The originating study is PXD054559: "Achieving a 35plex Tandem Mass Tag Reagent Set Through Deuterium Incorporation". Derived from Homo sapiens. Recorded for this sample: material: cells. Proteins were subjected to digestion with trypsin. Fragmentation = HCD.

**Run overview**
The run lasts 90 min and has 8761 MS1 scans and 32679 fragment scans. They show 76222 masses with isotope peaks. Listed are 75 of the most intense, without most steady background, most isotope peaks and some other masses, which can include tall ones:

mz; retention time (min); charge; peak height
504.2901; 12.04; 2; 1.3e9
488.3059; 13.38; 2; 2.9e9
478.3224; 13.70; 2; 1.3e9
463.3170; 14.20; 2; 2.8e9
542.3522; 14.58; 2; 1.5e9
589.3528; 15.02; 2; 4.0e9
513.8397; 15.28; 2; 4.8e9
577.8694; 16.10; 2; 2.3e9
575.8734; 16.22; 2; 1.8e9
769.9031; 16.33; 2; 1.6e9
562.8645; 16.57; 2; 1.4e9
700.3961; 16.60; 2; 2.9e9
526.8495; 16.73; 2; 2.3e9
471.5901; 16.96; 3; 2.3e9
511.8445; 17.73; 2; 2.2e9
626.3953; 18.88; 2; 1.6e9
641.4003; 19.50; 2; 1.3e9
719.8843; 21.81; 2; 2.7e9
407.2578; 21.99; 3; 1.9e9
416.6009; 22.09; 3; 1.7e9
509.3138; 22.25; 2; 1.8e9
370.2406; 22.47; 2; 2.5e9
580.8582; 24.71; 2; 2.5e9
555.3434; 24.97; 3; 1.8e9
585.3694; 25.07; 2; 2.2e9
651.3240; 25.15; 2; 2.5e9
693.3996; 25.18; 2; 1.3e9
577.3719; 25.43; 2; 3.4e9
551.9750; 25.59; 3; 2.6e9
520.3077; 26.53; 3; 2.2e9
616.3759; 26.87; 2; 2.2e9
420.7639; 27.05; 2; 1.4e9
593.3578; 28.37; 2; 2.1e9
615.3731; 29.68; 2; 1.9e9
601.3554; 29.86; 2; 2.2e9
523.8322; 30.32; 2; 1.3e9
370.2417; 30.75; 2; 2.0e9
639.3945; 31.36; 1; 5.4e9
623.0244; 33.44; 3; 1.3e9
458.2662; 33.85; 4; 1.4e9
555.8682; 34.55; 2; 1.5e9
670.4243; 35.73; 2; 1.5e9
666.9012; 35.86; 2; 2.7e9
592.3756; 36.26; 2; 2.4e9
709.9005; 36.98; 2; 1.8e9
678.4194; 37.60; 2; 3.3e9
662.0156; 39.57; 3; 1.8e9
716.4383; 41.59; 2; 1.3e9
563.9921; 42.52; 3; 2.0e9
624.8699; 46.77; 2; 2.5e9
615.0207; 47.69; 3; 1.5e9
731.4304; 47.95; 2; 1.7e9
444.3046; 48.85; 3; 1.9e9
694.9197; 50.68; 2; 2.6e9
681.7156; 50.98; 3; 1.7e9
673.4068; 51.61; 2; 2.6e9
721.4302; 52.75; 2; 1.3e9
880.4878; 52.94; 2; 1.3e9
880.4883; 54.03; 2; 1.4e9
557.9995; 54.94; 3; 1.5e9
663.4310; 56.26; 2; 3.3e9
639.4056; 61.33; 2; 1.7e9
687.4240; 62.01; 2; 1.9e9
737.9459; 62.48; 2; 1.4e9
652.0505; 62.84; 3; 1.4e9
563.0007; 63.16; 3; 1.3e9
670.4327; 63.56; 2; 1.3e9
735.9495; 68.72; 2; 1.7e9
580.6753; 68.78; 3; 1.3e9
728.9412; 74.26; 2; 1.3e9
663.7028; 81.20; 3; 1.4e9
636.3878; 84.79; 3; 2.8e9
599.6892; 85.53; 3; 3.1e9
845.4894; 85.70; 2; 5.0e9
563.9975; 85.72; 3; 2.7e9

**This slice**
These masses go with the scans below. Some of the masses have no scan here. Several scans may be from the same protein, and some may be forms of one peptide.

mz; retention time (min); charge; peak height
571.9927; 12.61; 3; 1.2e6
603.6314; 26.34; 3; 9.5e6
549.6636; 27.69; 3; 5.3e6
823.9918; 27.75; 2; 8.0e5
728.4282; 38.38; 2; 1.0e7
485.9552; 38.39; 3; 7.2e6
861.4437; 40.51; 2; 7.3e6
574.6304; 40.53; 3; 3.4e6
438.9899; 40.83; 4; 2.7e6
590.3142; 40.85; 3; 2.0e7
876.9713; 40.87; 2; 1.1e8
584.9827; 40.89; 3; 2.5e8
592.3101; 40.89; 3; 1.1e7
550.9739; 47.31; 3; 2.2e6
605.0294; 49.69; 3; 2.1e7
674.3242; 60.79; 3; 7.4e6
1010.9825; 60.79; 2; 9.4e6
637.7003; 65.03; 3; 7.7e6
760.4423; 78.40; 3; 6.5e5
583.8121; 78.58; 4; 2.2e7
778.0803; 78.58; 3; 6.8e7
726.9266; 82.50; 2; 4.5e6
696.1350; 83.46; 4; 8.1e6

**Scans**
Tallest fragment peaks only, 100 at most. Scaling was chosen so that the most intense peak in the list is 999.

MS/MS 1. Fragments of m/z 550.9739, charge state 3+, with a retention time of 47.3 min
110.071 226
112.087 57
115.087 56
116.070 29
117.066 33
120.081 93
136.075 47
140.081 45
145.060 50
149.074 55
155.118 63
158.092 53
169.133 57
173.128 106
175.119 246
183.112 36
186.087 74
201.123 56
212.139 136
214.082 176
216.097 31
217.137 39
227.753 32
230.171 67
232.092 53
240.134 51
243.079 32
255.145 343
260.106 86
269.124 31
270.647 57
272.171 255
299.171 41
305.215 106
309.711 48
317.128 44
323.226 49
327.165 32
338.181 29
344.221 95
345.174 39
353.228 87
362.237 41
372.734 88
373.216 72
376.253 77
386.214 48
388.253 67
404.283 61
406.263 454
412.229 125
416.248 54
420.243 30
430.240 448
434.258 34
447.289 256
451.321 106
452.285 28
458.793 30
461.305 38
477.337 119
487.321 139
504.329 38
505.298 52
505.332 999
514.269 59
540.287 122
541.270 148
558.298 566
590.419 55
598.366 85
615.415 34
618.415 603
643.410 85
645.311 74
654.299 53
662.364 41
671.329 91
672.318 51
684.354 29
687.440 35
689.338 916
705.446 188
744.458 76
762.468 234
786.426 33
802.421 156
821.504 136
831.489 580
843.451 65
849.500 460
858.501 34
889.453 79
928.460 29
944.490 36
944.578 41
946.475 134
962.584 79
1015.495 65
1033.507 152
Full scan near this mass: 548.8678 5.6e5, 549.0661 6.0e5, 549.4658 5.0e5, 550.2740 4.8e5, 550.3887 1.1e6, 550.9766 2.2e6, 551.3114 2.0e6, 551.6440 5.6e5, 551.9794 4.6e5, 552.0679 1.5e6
Sequence: [TMTpro]-TVLSGSIMQGTPR (confidence 90%)
Protein: Nuclear receptor corepressor 1 (NCOR1, O75376)
Explained peaks: 112.087 is imm. R-NH3 | 117.066 is internal SG-CO | 145.060 is internal SG | 158.092 is y1-NH3 | 173.128 is internal LS-CO | 175.119 is y1 | 183.112 is internal LS-H2O | 186.087 is internal QG | 201.123 is internal LS | 214.082 is internal SGS-H2O | 232.092 is internal SGS | 255.145 is y2-NH3 | 260.106 is internal MQ | 270.647 is y5-H2O^2 | 272.171 is y2 | 305.215 is whole tag | 317.128 is internal MQG | 345.174 is y6^2 | 373.216 is y3 | 406.263 is b1 | 412.229 is y4-H2O | 430.240 is y4 | 477.337 is a2 | 487.321 is b2-H2O | 505.332 is b2 | 540.287 is y5-H2O | 541.270 is y5-NH3 | 558.298 is y5 | 590.419 is a3 | 618.415 is b3 | 671.329 is y6-H2O | 672.318 is y6-NH3 | 687.440 is b4-H2O | 689.338 is y6 | 705.446 is b4 | 744.458 is b5-H2O | 762.468 is b5 | 802.421 is y7 | 821.504 is a6 | 831.489 is b6-H2O | 849.500 is b6 | 889.453 is y8 | 928.460 is y9-H2O | 944.578 is b7-H2O | 946.475 is y9 | 962.584 is b7 | 1015.495 is y10-H2O | 1033.507 is y10

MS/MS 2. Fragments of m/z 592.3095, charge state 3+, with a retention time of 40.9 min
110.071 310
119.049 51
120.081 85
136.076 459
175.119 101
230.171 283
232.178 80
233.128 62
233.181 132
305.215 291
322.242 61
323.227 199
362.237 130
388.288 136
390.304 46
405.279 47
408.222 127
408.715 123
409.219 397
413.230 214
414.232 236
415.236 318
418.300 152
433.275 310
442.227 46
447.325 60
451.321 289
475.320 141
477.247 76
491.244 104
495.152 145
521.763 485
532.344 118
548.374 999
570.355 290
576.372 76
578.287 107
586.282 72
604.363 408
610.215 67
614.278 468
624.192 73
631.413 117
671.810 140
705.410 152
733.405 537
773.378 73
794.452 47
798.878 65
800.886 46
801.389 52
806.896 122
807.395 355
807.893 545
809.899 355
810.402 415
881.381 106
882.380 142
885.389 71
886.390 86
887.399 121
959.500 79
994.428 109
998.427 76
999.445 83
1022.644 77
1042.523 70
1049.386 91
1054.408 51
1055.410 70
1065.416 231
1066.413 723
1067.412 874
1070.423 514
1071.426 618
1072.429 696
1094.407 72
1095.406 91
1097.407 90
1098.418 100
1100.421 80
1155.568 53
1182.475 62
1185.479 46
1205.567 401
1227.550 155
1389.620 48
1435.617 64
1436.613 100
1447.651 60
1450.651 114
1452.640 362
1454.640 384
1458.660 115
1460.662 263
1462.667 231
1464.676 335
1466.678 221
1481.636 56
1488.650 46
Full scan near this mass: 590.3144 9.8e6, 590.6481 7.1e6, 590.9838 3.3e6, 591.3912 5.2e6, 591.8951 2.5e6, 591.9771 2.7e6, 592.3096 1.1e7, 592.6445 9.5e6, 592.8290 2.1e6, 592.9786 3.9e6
Sequence: [TMTpro]-GLEEPEMDPK[TMTpro] with a sodium ion in place of a proton (+21.982 Da); the site is not settled (confidence 90%)
Protein: Heterogeneous nuclear ribonucleoprotein U-like protein 2 (HNRNPUL2, Q1KMD3)
Explained peaks: 305.215 is whole tag | 362.237 is b1 | 408.715 is y4^2 | 447.325 is a2 | 451.321 is y1 | 475.320 is b2 | 521.763 is y6^2 | 548.374 is y2 | 576.372 is a3 | 586.282 is y7^2 | 604.363 is b3 | 705.410 is a4 | 733.405 is b4 | 959.500 is b6 | 1042.523 is y6 | 1227.550 is b8

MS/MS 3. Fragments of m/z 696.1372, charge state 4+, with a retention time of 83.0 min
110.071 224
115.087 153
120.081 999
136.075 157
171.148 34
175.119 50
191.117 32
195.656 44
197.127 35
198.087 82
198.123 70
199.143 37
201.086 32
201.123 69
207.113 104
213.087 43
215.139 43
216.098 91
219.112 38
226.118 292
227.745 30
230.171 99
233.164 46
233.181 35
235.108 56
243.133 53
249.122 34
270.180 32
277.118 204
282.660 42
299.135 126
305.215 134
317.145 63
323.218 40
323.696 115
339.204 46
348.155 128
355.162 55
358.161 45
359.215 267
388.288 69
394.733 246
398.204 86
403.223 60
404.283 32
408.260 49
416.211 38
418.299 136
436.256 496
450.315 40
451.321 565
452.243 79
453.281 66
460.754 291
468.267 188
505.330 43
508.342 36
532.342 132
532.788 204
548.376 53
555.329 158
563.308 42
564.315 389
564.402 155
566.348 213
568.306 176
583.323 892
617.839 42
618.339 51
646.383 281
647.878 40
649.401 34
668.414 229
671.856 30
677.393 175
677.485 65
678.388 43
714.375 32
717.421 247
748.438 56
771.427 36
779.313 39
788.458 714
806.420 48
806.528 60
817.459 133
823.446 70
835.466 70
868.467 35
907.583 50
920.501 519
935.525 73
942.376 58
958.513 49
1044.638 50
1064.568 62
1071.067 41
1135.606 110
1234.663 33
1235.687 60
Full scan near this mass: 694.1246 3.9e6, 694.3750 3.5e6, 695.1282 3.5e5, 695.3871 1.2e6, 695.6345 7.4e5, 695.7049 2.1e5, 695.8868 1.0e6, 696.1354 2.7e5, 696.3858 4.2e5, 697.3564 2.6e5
Sequence: [TMTpro]-INNAAFEAVVVTNTIPQEDK[TMTpro] (confidence 99%)
Protein: Ribose-phosphate pyrophosphokinase 2 (PRPS2, P11908)
Explained peaks: 120.081 is imm. F | 270.180 is internal AVV | 299.135 is internal TNT-H2O | 305.215 is whole tag | 317.145 is internal TNT | 339.204 is internal IPQ | 348.155 is internal AFE | 355.162 is internal PQE | 403.223 is y4-H2O^2 | 416.211 is internal VTNT | 418.299 is b1 | 451.321 is y1 | 452.243 is y5-NH3^2 | 460.754 is y5^2 | 532.342 is b2 | 566.348 is y2 | 646.383 is b3 | 717.421 is b4 | 771.427 is b5-NH3 | 788.458 is b5 | 806.420 is y4-NH3 | 823.446 is y4 | 920.501 is y5 | 935.525 is b6 | 1064.568 is b7 | 1135.606 is b8 | 1234.663 is b9

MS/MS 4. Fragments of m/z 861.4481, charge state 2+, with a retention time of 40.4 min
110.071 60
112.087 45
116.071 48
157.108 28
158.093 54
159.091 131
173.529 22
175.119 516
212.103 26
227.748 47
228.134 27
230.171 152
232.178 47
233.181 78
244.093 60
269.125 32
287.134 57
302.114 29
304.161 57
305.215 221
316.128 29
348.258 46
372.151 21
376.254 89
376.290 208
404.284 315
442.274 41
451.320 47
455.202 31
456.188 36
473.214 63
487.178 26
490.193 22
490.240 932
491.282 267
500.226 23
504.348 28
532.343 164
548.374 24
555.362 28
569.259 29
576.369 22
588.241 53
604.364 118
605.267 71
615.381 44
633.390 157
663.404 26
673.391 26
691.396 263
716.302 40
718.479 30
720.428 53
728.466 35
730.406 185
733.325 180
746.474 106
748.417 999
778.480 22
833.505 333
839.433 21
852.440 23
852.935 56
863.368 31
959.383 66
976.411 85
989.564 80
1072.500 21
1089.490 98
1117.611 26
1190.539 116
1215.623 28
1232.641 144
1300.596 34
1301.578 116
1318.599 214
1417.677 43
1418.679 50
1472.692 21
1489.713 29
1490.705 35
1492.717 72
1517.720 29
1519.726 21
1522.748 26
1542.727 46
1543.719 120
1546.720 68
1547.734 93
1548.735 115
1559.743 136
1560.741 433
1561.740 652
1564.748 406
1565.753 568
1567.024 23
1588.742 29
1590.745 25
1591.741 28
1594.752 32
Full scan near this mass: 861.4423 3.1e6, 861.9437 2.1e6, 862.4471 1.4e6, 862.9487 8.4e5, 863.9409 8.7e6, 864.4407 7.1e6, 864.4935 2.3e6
Sequence: [TMTpro]-VQTLNEQDWER (confidence 90%)
Protein: Liprin-alpha-1 (PPFIA1, Q13136)
Explained peaks: 112.087 is imm. R-NH3 | 157.108 is y1-H2O | 158.093 is y1-NH3 | 159.091 is imm. W | 175.119 is y1 | 287.134 is y2-NH3 | 304.161 is y2 | 305.215 is whole tag | 372.151 is internal NEQ | 376.290 is a1 | 404.284 is b1 | 473.214 is y3-NH3 | 487.178 is internal NEQD | 490.240 is y3 | 504.348 is a2 | 532.343 is b2 | 588.241 is y4-NH3 | 605.267 is y4 | 615.381 is b3-H2O | 633.390 is b3 | 716.302 is y5-NH3 | 718.479 is a4 | 728.466 is b4-H2O | 733.325 is y5 | 746.474 is b4 | 852.440 is parent-H2O^2 | 852.935 is parent-NH3^2 | 959.383 is y7-NH3 | 976.411 is y7 | 989.564 is b6 | 1089.490 is y8 | 1117.611 is b7 | 1190.539 is y9 | 1215.623 is b8-NH3 | 1232.641 is b8 | 1300.596 is y10-H2O | 1301.578 is y10-NH3 | 1318.599 is y10

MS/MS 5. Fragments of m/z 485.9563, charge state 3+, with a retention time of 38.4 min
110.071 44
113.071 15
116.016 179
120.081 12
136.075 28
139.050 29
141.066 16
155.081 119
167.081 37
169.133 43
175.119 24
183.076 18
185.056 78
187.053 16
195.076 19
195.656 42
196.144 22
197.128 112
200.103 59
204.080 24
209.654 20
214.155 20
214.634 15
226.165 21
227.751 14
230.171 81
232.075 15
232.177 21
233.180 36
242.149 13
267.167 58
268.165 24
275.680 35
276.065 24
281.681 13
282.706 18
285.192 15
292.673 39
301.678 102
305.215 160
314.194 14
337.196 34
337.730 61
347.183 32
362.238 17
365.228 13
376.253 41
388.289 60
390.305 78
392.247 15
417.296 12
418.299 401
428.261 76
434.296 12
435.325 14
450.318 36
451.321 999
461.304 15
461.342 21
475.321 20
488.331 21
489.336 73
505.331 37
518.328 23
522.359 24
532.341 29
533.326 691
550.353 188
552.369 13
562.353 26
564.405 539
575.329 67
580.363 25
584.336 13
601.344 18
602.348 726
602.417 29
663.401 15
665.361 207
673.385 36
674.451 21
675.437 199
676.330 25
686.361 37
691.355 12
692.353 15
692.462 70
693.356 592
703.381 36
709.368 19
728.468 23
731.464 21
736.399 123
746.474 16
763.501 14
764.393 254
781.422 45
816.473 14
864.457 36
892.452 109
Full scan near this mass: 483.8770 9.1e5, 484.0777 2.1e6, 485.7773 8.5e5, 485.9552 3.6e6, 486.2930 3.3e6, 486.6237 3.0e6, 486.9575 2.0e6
Sequence: [TMTpro]-LDC[Carbamidomethyl]AQLK[TMTpro] (confidence 99%)
Protein: 2',3'-cyclic-nucleotide 3'-phosphodiesterase (CNP, P09543)
Explained peaks: 200.103 is internal AQ | 204.080 is internal C[Carbamidomethyl]A-CO | 214.155 is internal QL-CO | 226.165 is y1^2 | 232.075 is internal C[Carbamidomethyl]A | 242.149 is internal QL | 276.065 is internal DC[Carbamidomethyl] | 282.706 is y2^2 | 305.215 is whole tag | 390.305 is a1 | 418.299 is b1 | 434.296 is y1-NH3 | 451.321 is y1 | 505.331 is a2 | 533.326 is b2 | 564.405 is y2 | 665.361 is a3 | 674.451 is y3-H2O | 675.437 is y3-NH3 | 692.462 is y3 | 693.356 is b3 | 736.399 is a4 | 746.474 is y4-NH3 | 763.501 is y4 | 764.393 is b4 | 864.457 is a5 | 892.452 is b5

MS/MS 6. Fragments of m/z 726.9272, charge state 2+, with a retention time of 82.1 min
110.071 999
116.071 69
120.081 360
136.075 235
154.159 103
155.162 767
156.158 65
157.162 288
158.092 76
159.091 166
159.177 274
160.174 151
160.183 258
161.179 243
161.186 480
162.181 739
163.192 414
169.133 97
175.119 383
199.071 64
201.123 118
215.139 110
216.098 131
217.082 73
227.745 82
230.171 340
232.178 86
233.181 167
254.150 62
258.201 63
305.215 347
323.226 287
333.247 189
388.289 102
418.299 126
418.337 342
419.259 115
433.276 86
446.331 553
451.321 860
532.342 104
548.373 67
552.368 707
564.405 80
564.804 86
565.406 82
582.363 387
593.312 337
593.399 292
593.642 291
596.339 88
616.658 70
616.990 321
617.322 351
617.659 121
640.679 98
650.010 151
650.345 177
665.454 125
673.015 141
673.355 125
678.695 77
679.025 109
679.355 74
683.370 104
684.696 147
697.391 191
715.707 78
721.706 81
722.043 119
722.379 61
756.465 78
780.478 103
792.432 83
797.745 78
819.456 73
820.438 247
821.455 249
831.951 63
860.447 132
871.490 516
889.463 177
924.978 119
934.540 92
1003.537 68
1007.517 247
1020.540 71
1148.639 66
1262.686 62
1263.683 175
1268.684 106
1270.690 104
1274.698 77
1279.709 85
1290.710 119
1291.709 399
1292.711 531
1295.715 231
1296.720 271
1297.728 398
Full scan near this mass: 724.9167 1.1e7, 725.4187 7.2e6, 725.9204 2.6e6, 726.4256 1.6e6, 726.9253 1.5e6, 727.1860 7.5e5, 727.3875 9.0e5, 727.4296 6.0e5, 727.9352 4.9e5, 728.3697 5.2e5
Sequence: no peptide assigned

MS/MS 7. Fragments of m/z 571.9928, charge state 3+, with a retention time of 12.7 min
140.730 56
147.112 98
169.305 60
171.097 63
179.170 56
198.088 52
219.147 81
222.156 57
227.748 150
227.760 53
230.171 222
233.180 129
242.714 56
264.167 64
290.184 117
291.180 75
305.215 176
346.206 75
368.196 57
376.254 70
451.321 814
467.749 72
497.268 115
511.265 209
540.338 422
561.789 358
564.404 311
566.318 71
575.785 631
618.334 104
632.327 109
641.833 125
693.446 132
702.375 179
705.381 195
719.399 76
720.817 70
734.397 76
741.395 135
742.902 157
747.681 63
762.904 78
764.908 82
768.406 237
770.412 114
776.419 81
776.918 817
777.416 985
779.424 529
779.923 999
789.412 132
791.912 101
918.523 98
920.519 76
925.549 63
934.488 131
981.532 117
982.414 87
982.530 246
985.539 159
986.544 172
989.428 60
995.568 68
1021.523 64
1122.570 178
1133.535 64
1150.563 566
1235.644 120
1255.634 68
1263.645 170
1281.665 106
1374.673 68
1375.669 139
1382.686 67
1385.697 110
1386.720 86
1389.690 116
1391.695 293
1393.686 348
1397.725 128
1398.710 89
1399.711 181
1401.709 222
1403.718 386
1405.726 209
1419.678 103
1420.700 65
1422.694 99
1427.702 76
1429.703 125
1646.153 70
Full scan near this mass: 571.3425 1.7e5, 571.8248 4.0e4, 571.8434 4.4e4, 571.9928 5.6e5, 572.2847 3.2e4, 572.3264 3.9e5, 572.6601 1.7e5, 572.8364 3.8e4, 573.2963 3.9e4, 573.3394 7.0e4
Sequence: [TMTpro]-REESQSEIK[TMTpro] (confidence 90%)
Protein: Liprin-alpha-1 (PPFIA1, Q13136)
Explained peaks: 305.215 is whole tag | 451.321 is y1 | 467.749 is b5^2 | 511.265 is b6^2 | 564.404 is y2 | 566.318 is parent-NH3^3 | 575.785 is b7^2 | 632.327 is b8^2 | 693.446 is y3 | 702.375 is b3-NH3 | 719.399 is b3 | 789.412 is b4-NH3 | 934.488 is b5 | 995.568 is y6 | 1021.523 is b6 | 1122.570 is a7 | 1133.535 is b7-NH3 | 1150.563 is b7 | 1235.644 is y8-H2O | 1263.645 is b8

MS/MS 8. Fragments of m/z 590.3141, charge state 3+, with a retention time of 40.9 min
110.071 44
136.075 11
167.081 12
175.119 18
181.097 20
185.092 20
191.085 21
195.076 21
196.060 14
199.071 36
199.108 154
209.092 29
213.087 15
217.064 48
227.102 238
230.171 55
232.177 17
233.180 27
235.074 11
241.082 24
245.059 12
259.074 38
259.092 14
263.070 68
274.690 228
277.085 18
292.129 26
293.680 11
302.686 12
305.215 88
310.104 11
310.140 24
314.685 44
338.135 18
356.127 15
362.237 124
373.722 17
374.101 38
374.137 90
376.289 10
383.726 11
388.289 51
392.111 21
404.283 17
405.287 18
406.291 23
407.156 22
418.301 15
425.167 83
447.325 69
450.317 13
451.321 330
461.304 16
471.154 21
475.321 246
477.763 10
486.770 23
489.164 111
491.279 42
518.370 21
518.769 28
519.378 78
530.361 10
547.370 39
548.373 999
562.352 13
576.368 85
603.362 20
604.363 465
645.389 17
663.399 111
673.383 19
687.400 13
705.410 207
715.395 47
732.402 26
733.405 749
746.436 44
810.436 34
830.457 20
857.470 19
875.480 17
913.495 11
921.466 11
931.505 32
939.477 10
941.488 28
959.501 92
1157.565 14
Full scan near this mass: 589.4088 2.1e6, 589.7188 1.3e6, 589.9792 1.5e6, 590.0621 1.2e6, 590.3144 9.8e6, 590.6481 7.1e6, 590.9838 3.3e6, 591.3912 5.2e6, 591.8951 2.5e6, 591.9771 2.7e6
Compared with scan 2, this peptide measures about 5.99 Da lighter. Recurring here: that scan's b1, b2, b3, b4, b6, y1 and y2. Moved by the same mass, divided by the ion's charge: that scan's y6^2 to 518.769.
Sequence: [TMTpro]-GLEEPEM[Oxidation]DPK[TMTpro] (confidence 99%)
Protein: Heterogeneous nuclear ribonucleoprotein U-like protein 2 (HNRNPUL2, Q1KMD3)
Explained peaks: 185.092 is internal DP-CO | 199.108 is internal EP-CO | 209.092 is internal EP-H2O | 213.087 is internal DP | 227.102 is internal EP | 235.074 is internal M[Oxidation]D-CO | 241.082 is internal EE-H2O | 259.074 is internal EM[Oxidation]-H2O | 259.092 is internal EE | 263.070 is internal M[Oxidation]D | 274.690 is y2^2 | 277.085 is internal EM[Oxidation] | 305.215 is whole tag | 356.127 is internal PEM[Oxidation]-H2O | 362.237 is b1 | 374.101 is internal EM[Oxidation]D-H2O | 374.137 is internal PEM[Oxidation] | 392.111 is internal EM[Oxidation]D | 447.325 is a2 | 451.321 is y1 | 475.321 is b2 | 486.770 is y6-CH4SO^2 | 489.164 is internal PEM[Oxidation]D | 518.769 is y6^2 | 530.361 is y2-H2O | 548.373 is y2 | 576.368 is a3 | 604.363 is b3 | 645.389 is y3-H2O | 663.399 is y3 | 705.410 is a4 | 715.395 is b4-H2O | 733.405 is b4 | 746.436 is y4-CH4SO | 810.436 is y4 | 830.457 is b5 | 875.480 is y5-CH4SO | 921.466 is y5-H2O | 931.505 is a6 | 939.477 is y5 | 941.488 is b6-H2O | 959.501 is b6 | 1157.565 is b8-CH4SO

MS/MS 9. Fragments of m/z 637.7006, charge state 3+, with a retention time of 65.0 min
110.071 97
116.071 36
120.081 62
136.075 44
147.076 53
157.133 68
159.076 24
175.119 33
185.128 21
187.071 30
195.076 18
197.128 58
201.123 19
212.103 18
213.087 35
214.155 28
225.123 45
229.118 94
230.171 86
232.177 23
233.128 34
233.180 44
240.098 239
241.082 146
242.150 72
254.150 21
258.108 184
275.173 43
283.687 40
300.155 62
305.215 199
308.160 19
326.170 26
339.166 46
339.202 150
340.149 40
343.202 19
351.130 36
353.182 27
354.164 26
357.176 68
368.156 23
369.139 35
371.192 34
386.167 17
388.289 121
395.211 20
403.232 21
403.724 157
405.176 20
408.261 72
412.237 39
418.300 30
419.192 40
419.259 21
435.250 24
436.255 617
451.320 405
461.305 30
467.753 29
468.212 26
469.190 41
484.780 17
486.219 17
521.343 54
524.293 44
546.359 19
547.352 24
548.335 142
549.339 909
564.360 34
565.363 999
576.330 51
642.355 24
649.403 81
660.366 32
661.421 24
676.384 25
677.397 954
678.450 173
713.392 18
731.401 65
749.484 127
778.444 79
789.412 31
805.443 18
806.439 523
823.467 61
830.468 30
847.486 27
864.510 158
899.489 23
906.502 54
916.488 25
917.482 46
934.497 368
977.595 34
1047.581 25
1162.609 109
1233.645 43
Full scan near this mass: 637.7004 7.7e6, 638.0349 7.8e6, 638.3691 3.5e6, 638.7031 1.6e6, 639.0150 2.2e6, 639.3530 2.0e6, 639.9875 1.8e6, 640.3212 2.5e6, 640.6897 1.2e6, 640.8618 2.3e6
Sequence: [TMTpro]-MLQEQLDAINK[TMTpro] (confidence 99%)
Protein: Liprin-alpha-1 (PPFIA1, Q13136) (or a close relative)
Explained peaks: 157.133 is internal AI-CO | 159.076 is internal DA-CO | 185.128 is internal AI | 187.071 is internal DA | 201.123 is internal LD-CO | 214.155 is internal LQ-CO | 229.118 is internal LD | 240.098 is internal QE-H2O | 242.150 is internal LQ | 258.108 is internal QE | 300.155 is internal LDA | 305.215 is whole tag | 353.182 is internal LQE-H2O | 357.176 is internal QLD | 368.156 is internal QEQ-H2O | 371.192 is internal LQE | 386.167 is internal QEQ | 408.261 is a1 | 412.237 is y8^3 | 436.255 is b1 | 451.320 is y1 | 486.219 is internal EQLD | 521.343 is a2 | 547.352 is y2-H2O | 548.335 is y2-NH3 | 549.339 is b2 | 565.363 is y2 | 649.403 is a3 | 660.366 is b3-NH3 | 661.421 is y3-NH3 | 677.397 is b3 | 678.450 is y3 | 749.484 is y4 | 778.444 is a4 | 789.412 is b4-NH3 | 806.439 is b4 | 847.486 is y5-NH3 | 864.510 is y5 | 906.502 is a5 | 916.488 is b5-H2O | 934.497 is b5 | 977.595 is y6 | 1047.581 is b6 | 1162.609 is b7 | 1233.645 is b8

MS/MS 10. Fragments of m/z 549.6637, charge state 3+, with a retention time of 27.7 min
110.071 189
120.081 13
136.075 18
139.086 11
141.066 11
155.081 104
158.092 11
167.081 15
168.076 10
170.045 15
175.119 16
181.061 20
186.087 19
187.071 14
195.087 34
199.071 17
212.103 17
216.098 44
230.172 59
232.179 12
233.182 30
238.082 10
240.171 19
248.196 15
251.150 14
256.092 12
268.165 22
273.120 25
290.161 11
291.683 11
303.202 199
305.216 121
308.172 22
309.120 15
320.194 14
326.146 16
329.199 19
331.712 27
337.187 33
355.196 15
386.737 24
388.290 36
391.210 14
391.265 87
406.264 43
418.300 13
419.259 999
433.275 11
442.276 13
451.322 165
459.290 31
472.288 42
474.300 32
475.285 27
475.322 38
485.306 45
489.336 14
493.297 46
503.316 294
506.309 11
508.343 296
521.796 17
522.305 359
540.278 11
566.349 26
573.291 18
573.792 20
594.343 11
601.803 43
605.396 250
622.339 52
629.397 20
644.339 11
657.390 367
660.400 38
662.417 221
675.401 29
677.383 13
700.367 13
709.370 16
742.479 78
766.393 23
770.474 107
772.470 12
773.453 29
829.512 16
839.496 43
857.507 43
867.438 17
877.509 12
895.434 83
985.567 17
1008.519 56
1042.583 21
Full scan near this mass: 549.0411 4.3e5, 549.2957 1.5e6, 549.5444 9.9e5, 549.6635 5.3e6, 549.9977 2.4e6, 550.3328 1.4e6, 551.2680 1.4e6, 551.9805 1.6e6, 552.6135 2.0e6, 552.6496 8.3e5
Sequence: [TMTpro]-PTPGLSQGPGK[TMTpro] (confidence 99%)
Protein: Histone-lysine N-methyltransferase EHMT1 (EHMT1, Q9H9B1)
Explained peaks: 212.103 is internal GPG | 268.165 is internal PGL | 273.120 is internal SQG | 303.202 is y3^2 | 305.216 is whole tag | 331.712 is y4^2 | 355.196 is internal PGLS | 451.322 is y1 | 475.322 is a2 | 485.306 is b2-H2O | 503.316 is b2 | 508.343 is y2 | 540.278 is internal PGLSQG | 605.396 is y3 | 629.397 is a4 | 657.390 is b4 | 662.417 is y4 | 742.479 is a5 | 770.474 is b5 | 773.453 is y5-NH3 | 829.512 is a6 | 839.496 is b6-H2O | 857.507 is b6 | 877.509 is y6 | 985.567 is b7 | 1042.583 is b8

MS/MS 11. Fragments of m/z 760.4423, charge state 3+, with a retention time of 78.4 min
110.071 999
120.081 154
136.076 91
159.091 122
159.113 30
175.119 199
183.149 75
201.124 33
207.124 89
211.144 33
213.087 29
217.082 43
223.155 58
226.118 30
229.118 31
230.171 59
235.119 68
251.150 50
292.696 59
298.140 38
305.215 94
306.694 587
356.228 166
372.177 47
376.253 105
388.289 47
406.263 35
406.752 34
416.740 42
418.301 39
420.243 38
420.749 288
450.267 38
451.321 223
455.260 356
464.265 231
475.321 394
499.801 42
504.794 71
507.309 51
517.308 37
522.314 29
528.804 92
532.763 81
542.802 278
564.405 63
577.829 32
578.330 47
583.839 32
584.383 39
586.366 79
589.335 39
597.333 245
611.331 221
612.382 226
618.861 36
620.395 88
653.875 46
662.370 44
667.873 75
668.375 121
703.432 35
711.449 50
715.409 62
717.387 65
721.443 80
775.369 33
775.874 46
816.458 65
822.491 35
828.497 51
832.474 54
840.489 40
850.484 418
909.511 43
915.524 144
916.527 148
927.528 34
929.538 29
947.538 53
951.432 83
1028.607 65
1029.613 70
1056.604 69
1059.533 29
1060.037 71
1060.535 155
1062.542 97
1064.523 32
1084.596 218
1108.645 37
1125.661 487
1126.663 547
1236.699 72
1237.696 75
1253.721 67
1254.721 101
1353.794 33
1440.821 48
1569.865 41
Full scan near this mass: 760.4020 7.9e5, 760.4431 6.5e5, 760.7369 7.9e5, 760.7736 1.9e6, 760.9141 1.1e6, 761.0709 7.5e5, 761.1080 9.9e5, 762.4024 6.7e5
Sequence: [TMTpro]-AVHVESVQPLSLENLALR (confidence 99%)
Protein: Ran guanine nucleotide release factor (RANGRF, Q9HD47)
Explained peaks: 110.071 is imm. H | 175.119 is y1 | 183.149 is internal PL-CO | 201.124 is internal LS | 211.144 is internal PL | 217.082 is internal ES | 226.118 is internal QP | 229.118 is internal VE | 305.215 is whole tag | 306.694 is b3^2 | 356.228 is b4^2 | 376.253 is b1 | 420.749 is b5^2 | 455.260 is b6-H2O^2 | 464.265 is b6^2 | 475.321 is b2 | 504.794 is b7-H2O^2 | 577.829 is b8^2 | 584.383 is a3 | 586.366 is y5 | 612.382 is b3 | 711.449 is b4 | 715.409 is y6 | 822.491 is b5-H2O | 828.497 is y7 | 840.489 is b5 | 909.511 is b6-H2O | 915.524 is y8 | 916.527 is y8 13C | 927.528 is b6 | 1028.607 is y9 | 1029.613 is y9 13C | 1108.645 is y10-NH3 | 1125.661 is y10 | 1126.663 is y10 13C | 1236.699 is y11-NH3 | 1237.696 is y11-NH3 13C | 1253.721 is y11 | 1254.721 is y11 13C

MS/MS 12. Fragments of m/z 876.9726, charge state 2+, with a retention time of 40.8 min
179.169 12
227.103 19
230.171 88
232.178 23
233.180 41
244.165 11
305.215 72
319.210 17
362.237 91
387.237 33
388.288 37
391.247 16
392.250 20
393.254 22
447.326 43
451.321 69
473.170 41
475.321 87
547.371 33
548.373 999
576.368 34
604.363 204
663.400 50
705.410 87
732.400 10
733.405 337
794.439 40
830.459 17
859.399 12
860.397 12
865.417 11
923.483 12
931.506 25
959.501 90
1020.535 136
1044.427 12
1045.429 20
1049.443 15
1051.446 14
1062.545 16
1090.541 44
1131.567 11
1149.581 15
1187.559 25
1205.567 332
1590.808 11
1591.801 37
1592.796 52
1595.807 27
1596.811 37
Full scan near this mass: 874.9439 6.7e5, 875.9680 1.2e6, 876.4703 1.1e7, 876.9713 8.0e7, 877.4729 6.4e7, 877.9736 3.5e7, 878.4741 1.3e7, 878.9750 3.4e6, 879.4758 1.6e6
Relative to scan 8, the neutral mass is about 15.99 Da lighter. Recurring here: scan 8's b2, b3, b4, b5, b6, y1, y2 and y3. Shifted by that mass: scan 8's y4 to 794.439, y5 to 923.483.
Sequence: [TMTpro]-GLEEPEMDPK[TMTpro] (confidence 99%)
Protein: Heterogeneous nuclear ribonucleoprotein U-like protein 2 (HNRNPUL2, Q1KMD3)
Explained peaks: 227.103 is internal EP | 305.215 is whole tag | 362.237 is b1 | 447.326 is a2 | 451.321 is y1 | 473.170 is internal PEMD | 475.321 is b2 | 548.373 is y2 | 576.368 is a3 | 604.363 is b3 | 663.400 is y3 | 705.410 is a4 | 733.405 is b4 | 794.439 is y4 | 830.459 is b5 | 923.483 is y5 | 931.506 is a6 | 959.501 is b6 | 1020.535 is y6 | 1062.545 is a7 | 1090.541 is b7 | 1131.567 is y7-H2O | 1149.581 is y7 | 1187.559 is b8-H2O | 1205.567 is b8

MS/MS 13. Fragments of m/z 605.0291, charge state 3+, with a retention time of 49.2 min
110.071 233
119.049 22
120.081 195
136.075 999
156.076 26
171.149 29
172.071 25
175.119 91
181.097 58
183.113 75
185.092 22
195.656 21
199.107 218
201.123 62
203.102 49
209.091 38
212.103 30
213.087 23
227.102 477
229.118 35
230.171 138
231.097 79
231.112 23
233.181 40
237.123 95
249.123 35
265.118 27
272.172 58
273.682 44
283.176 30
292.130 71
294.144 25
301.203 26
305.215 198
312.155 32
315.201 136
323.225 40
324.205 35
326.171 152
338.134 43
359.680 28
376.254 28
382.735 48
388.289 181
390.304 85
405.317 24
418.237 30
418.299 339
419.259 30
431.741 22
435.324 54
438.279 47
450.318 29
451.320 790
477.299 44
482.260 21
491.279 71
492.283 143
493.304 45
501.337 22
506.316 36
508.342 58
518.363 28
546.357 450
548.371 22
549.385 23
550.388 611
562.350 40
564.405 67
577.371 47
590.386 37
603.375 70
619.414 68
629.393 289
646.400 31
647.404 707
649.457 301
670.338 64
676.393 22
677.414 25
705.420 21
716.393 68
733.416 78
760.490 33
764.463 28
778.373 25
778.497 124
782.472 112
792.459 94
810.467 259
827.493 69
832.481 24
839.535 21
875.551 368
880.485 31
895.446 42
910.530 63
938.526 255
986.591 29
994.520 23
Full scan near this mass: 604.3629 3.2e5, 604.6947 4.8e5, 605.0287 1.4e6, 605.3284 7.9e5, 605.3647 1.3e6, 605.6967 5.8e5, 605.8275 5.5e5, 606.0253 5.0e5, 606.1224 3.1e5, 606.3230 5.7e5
Sequence: [TMTpro]-LQTYQPEVVK[TMTpro] (confidence 99%)
Protein: Nuclear receptor corepressor 1 (NCOR1, O75376)
Explained peaks: 136.075 is imm. Y | 199.107 is internal PE-CO | 201.123 is internal EV-CO | 209.091 is internal PE-H2O | 227.102 is internal PE | 229.118 is internal EV | 237.123 is internal TY-CO | 265.118 is internal TY | 292.130 is internal YQ | 305.215 is whole tag | 326.171 is internal PEV | 390.304 is a1 | 418.299 is b1 | 438.279 is y5^2 | 451.320 is y1 | 493.304 is y6-H2O^2 | 518.363 is a2 | 546.357 is b2 | 550.388 is y2 | 619.414 is a3 | 629.393 is b3-H2O | 647.404 is b3 | 649.457 is y3 | 760.490 is y4-H2O | 778.497 is y4 | 782.472 is a4 | 792.459 is b4-H2O | 810.467 is b4 | 875.551 is y5 | 910.530 is a5 | 938.526 is b5 | 986.591 is y6-NH3

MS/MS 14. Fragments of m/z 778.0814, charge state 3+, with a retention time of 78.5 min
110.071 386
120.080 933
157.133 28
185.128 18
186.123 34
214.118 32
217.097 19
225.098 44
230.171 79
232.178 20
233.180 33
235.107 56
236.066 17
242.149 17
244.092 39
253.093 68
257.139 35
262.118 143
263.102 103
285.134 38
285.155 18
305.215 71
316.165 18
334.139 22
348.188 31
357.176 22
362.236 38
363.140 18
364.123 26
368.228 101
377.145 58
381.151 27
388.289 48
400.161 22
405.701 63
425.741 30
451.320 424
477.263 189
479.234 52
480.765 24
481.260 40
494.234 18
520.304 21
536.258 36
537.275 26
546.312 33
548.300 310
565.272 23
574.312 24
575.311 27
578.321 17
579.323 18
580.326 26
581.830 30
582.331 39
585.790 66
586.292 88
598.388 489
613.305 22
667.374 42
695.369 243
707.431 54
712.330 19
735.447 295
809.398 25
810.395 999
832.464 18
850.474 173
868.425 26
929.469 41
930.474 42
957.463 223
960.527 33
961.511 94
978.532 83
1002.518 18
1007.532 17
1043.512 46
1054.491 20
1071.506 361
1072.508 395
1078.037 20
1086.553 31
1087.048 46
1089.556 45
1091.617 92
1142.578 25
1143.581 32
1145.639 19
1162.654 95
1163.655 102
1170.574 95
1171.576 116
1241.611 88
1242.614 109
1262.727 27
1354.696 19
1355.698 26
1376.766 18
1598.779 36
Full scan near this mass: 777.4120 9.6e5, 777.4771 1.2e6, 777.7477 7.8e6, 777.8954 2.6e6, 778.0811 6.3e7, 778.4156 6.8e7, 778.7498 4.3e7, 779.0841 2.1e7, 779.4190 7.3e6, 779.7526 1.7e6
Sequence: [TMTpro]-GDAFDFNVALQDHFK[TMTpro] (confidence 99%)
Protein: Adaptin ear-binding coat-associated protein 2 (NECAP2, Q9NVZ3)
Explained peaks: 110.071 is imm. H | 120.080 is imm. F | 157.133 is internal AL-CO | 185.128 is internal AL | 186.123 is internal NV-CO | 214.118 is internal NV | 225.098 is internal DH-CO | 235.107 is internal FD-CO | 242.149 is internal LQ | 244.092 is internal QD | 253.093 is internal DH | 257.139 is internal HF-CO | 262.118 is internal FN | 263.102 is internal FD | 285.134 is internal HF | 285.155 is internal NVA | 305.215 is whole tag | 334.139 is internal DAF | 357.176 is internal LQD | 362.236 is b1 | 368.228 is y3^2 | 377.145 is internal DFN | 381.151 is internal QDH | 400.161 is internal DHF | 425.741 is y4^2 | 451.320 is y1 | 477.263 is b2 | 480.765 is y5-H2O^2 | 481.260 is y5-NH3^2 | 494.234 is internal LQDH | 520.304 is a3 | 546.312 is y6^2 | 548.300 is b3 | 581.830 is y7^2 | 582.331 is y7^2 13C | 598.388 is y2 | 667.374 is a4 | 695.369 is b4 | 735.447 is y3 | 810.395 is b5 | 832.464 is y4-H2O | 850.474 is y4 | 929.469 is a6 | 930.474 is a6 13C | 957.463 is b6 | 960.527 is y5-H2O | 961.511 is y5-NH3 | 978.532 is y5 | 1043.512 is a7 | 1071.506 is b7 | 1072.508 is b7 13C | 1091.617 is y6 | 1142.578 is a8 | 1143.581 is a8 13C | 1162.654 is y7 | 1163.655 is y7 13C | 1170.574 is b8 | 1171.576 is b8 13C | 1241.611 is b9 | 1242.614 is b9 13C | 1354.696 is b10 | 1355.698 is b10 13C

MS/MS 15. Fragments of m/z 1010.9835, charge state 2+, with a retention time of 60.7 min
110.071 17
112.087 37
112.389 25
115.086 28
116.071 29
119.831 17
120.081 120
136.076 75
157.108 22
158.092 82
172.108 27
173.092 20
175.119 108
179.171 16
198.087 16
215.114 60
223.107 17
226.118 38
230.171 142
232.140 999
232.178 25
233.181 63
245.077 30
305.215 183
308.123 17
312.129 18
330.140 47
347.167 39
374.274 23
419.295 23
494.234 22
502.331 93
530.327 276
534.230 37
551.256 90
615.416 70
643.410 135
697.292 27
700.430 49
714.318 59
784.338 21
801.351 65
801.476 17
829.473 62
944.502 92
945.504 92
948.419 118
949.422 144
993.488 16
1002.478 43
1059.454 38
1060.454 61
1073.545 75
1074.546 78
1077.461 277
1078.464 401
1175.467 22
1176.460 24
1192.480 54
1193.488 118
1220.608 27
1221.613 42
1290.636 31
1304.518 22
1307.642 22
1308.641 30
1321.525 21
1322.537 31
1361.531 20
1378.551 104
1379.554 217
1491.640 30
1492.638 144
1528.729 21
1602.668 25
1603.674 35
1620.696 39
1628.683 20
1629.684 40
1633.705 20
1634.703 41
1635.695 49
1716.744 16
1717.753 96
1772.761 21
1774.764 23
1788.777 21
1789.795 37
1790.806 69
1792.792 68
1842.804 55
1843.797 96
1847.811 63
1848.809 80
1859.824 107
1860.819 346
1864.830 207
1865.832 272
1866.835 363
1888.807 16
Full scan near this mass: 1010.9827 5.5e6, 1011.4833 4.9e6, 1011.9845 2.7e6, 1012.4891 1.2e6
Sequence: [TMTpro]-PQLGEDEFSYGFDGR (confidence 99%)
Protein: Heterogeneous nuclear ribonucleoprotein U-like protein 2 (HNRNPUL2, Q1KMD3)
Explained peaks: 112.087 is imm. R-NH3 | 120.081 is imm. F | 136.076 is imm. Y | 157.108 is y1-H2O | 158.092 is y1-NH3 | 175.119 is y1 | 215.114 is y2-NH3 | 232.140 is y2 | 245.077 is internal ED | 305.215 is whole tag | 308.123 is internal SYG | 330.140 is y3-NH3 | 347.167 is y3 | 374.274 is a1 | 494.234 is y4 | 502.331 is a2 | 530.327 is b2 | 534.230 is y5-NH3 | 551.256 is y5 | 615.416 is a3 | 643.410 is b3 | 697.292 is y6-NH3 | 700.430 is b4 | 714.318 is y6 | 801.351 is y7 | 801.476 is a5 | 829.473 is b5 | 944.502 is b6 | 945.504 is b6 13C | 948.419 is y8 | 1059.454 is y9-H2O | 1073.545 is b7 | 1074.546 is b7 13C | 1077.461 is y9 | 1175.467 is y10-NH3 | 1192.480 is y10 | 1220.608 is b8 | 1307.642 is b9 | 1308.641 is b9 13C | 1321.525 is y11 | 1322.537 is y11 13C | 1361.531 is y12-NH3 | 1378.551 is y12 | 1491.640 is y13 | 1602.668 is y14-NH3 | 1603.674 is y14-NH3 13C

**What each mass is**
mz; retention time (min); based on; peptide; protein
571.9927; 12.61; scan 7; [TMTpro]-REESQSEIK[TMTpro]; PPFIA1
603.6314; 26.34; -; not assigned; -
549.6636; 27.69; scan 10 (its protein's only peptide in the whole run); [TMTpro]-PTPGLSQGPGK[TMTpro]; EHMT1 (rests on one peptide)
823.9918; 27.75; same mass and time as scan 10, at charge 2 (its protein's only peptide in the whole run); [TMTpro]-PTPGLSQGPGK[TMTpro]; EHMT1 (rests on one peptide)
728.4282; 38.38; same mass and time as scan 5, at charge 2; [TMTpro]-LDC[Carbamidomethyl]AQLK[TMTpro]; CNP
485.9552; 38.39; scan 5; [TMTpro]-LDC[Carbamidomethyl]AQLK[TMTpro]; CNP
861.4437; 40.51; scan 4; [TMTpro]-VQTLNEQDWER; PPFIA1
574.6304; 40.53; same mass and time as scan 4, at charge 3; [TMTpro]-VQTLNEQDWER; PPFIA1
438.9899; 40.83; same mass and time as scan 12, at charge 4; [TMTpro]-GLEEPEMDPK[TMTpro]; HNRNPUL2
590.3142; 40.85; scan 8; [TMTpro]-GLEEPEM[Oxidation]DPK[TMTpro]; HNRNPUL2
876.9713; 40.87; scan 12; [TMTpro]-GLEEPEMDPK[TMTpro]; HNRNPUL2
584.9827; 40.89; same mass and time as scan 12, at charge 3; [TMTpro]-GLEEPEMDPK[TMTpro]; HNRNPUL2
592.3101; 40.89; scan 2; [TMTpro]-GLEEPEMDPK[TMTpro] with a sodium ion in place of a proton (+21.982 Da); the site is not settled; HNRNPUL2
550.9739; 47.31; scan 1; [TMTpro]-TVLSGSIMQGTPR; NCOR1
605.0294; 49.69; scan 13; [TMTpro]-LQTYQPEVVK[TMTpro]; NCOR1
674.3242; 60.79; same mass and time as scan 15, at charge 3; [TMTpro]-PQLGEDEFSYGFDGR; HNRNPUL2
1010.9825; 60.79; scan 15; [TMTpro]-PQLGEDEFSYGFDGR; HNRNPUL2
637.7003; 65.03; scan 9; [TMTpro]-MLQEQLDAINK[TMTpro]; PPFIA1 (or a close relative)
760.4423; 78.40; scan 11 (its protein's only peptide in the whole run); [TMTpro]-AVHVESVQPLSLENLALR; RANGRF (rests on one peptide)
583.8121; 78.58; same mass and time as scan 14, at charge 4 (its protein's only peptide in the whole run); [TMTpro]-GDAFDFNVALQDHFK[TMTpro]; NECAP2 (rests on one peptide)
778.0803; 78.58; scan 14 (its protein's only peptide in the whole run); [TMTpro]-GDAFDFNVALQDHFK[TMTpro]; NECAP2 (rests on one peptide)
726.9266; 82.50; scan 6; not assigned; -
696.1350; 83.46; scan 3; [TMTpro]-INNAAFEAVVVTNTIPQEDK[TMTpro]; PRPS2

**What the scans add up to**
- Scans 1 and 13: 2 peptides of Nuclear receptor corepressor 1 (NCOR1, O75376). These scans cover residues 1290-1302 and 1989-1998 of its 2440 residues.
- Scans 2, 8, 12 and 15: 2 peptides of Heterogeneous nuclear ribonucleoprotein U-like protein 2 (HNRNPUL2, Q1KMD3). These scans cover residues 325-339 and 497-506 of its 747 residues.
- Scans 4, 7 and 9: 3 peptides of Liprin-alpha-1 (PPFIA1, Q13136). These scans cover residues 570-580, 631-641 and 1038-1046 of its 1202 residues. 1 of the peptides could also come from a close relative.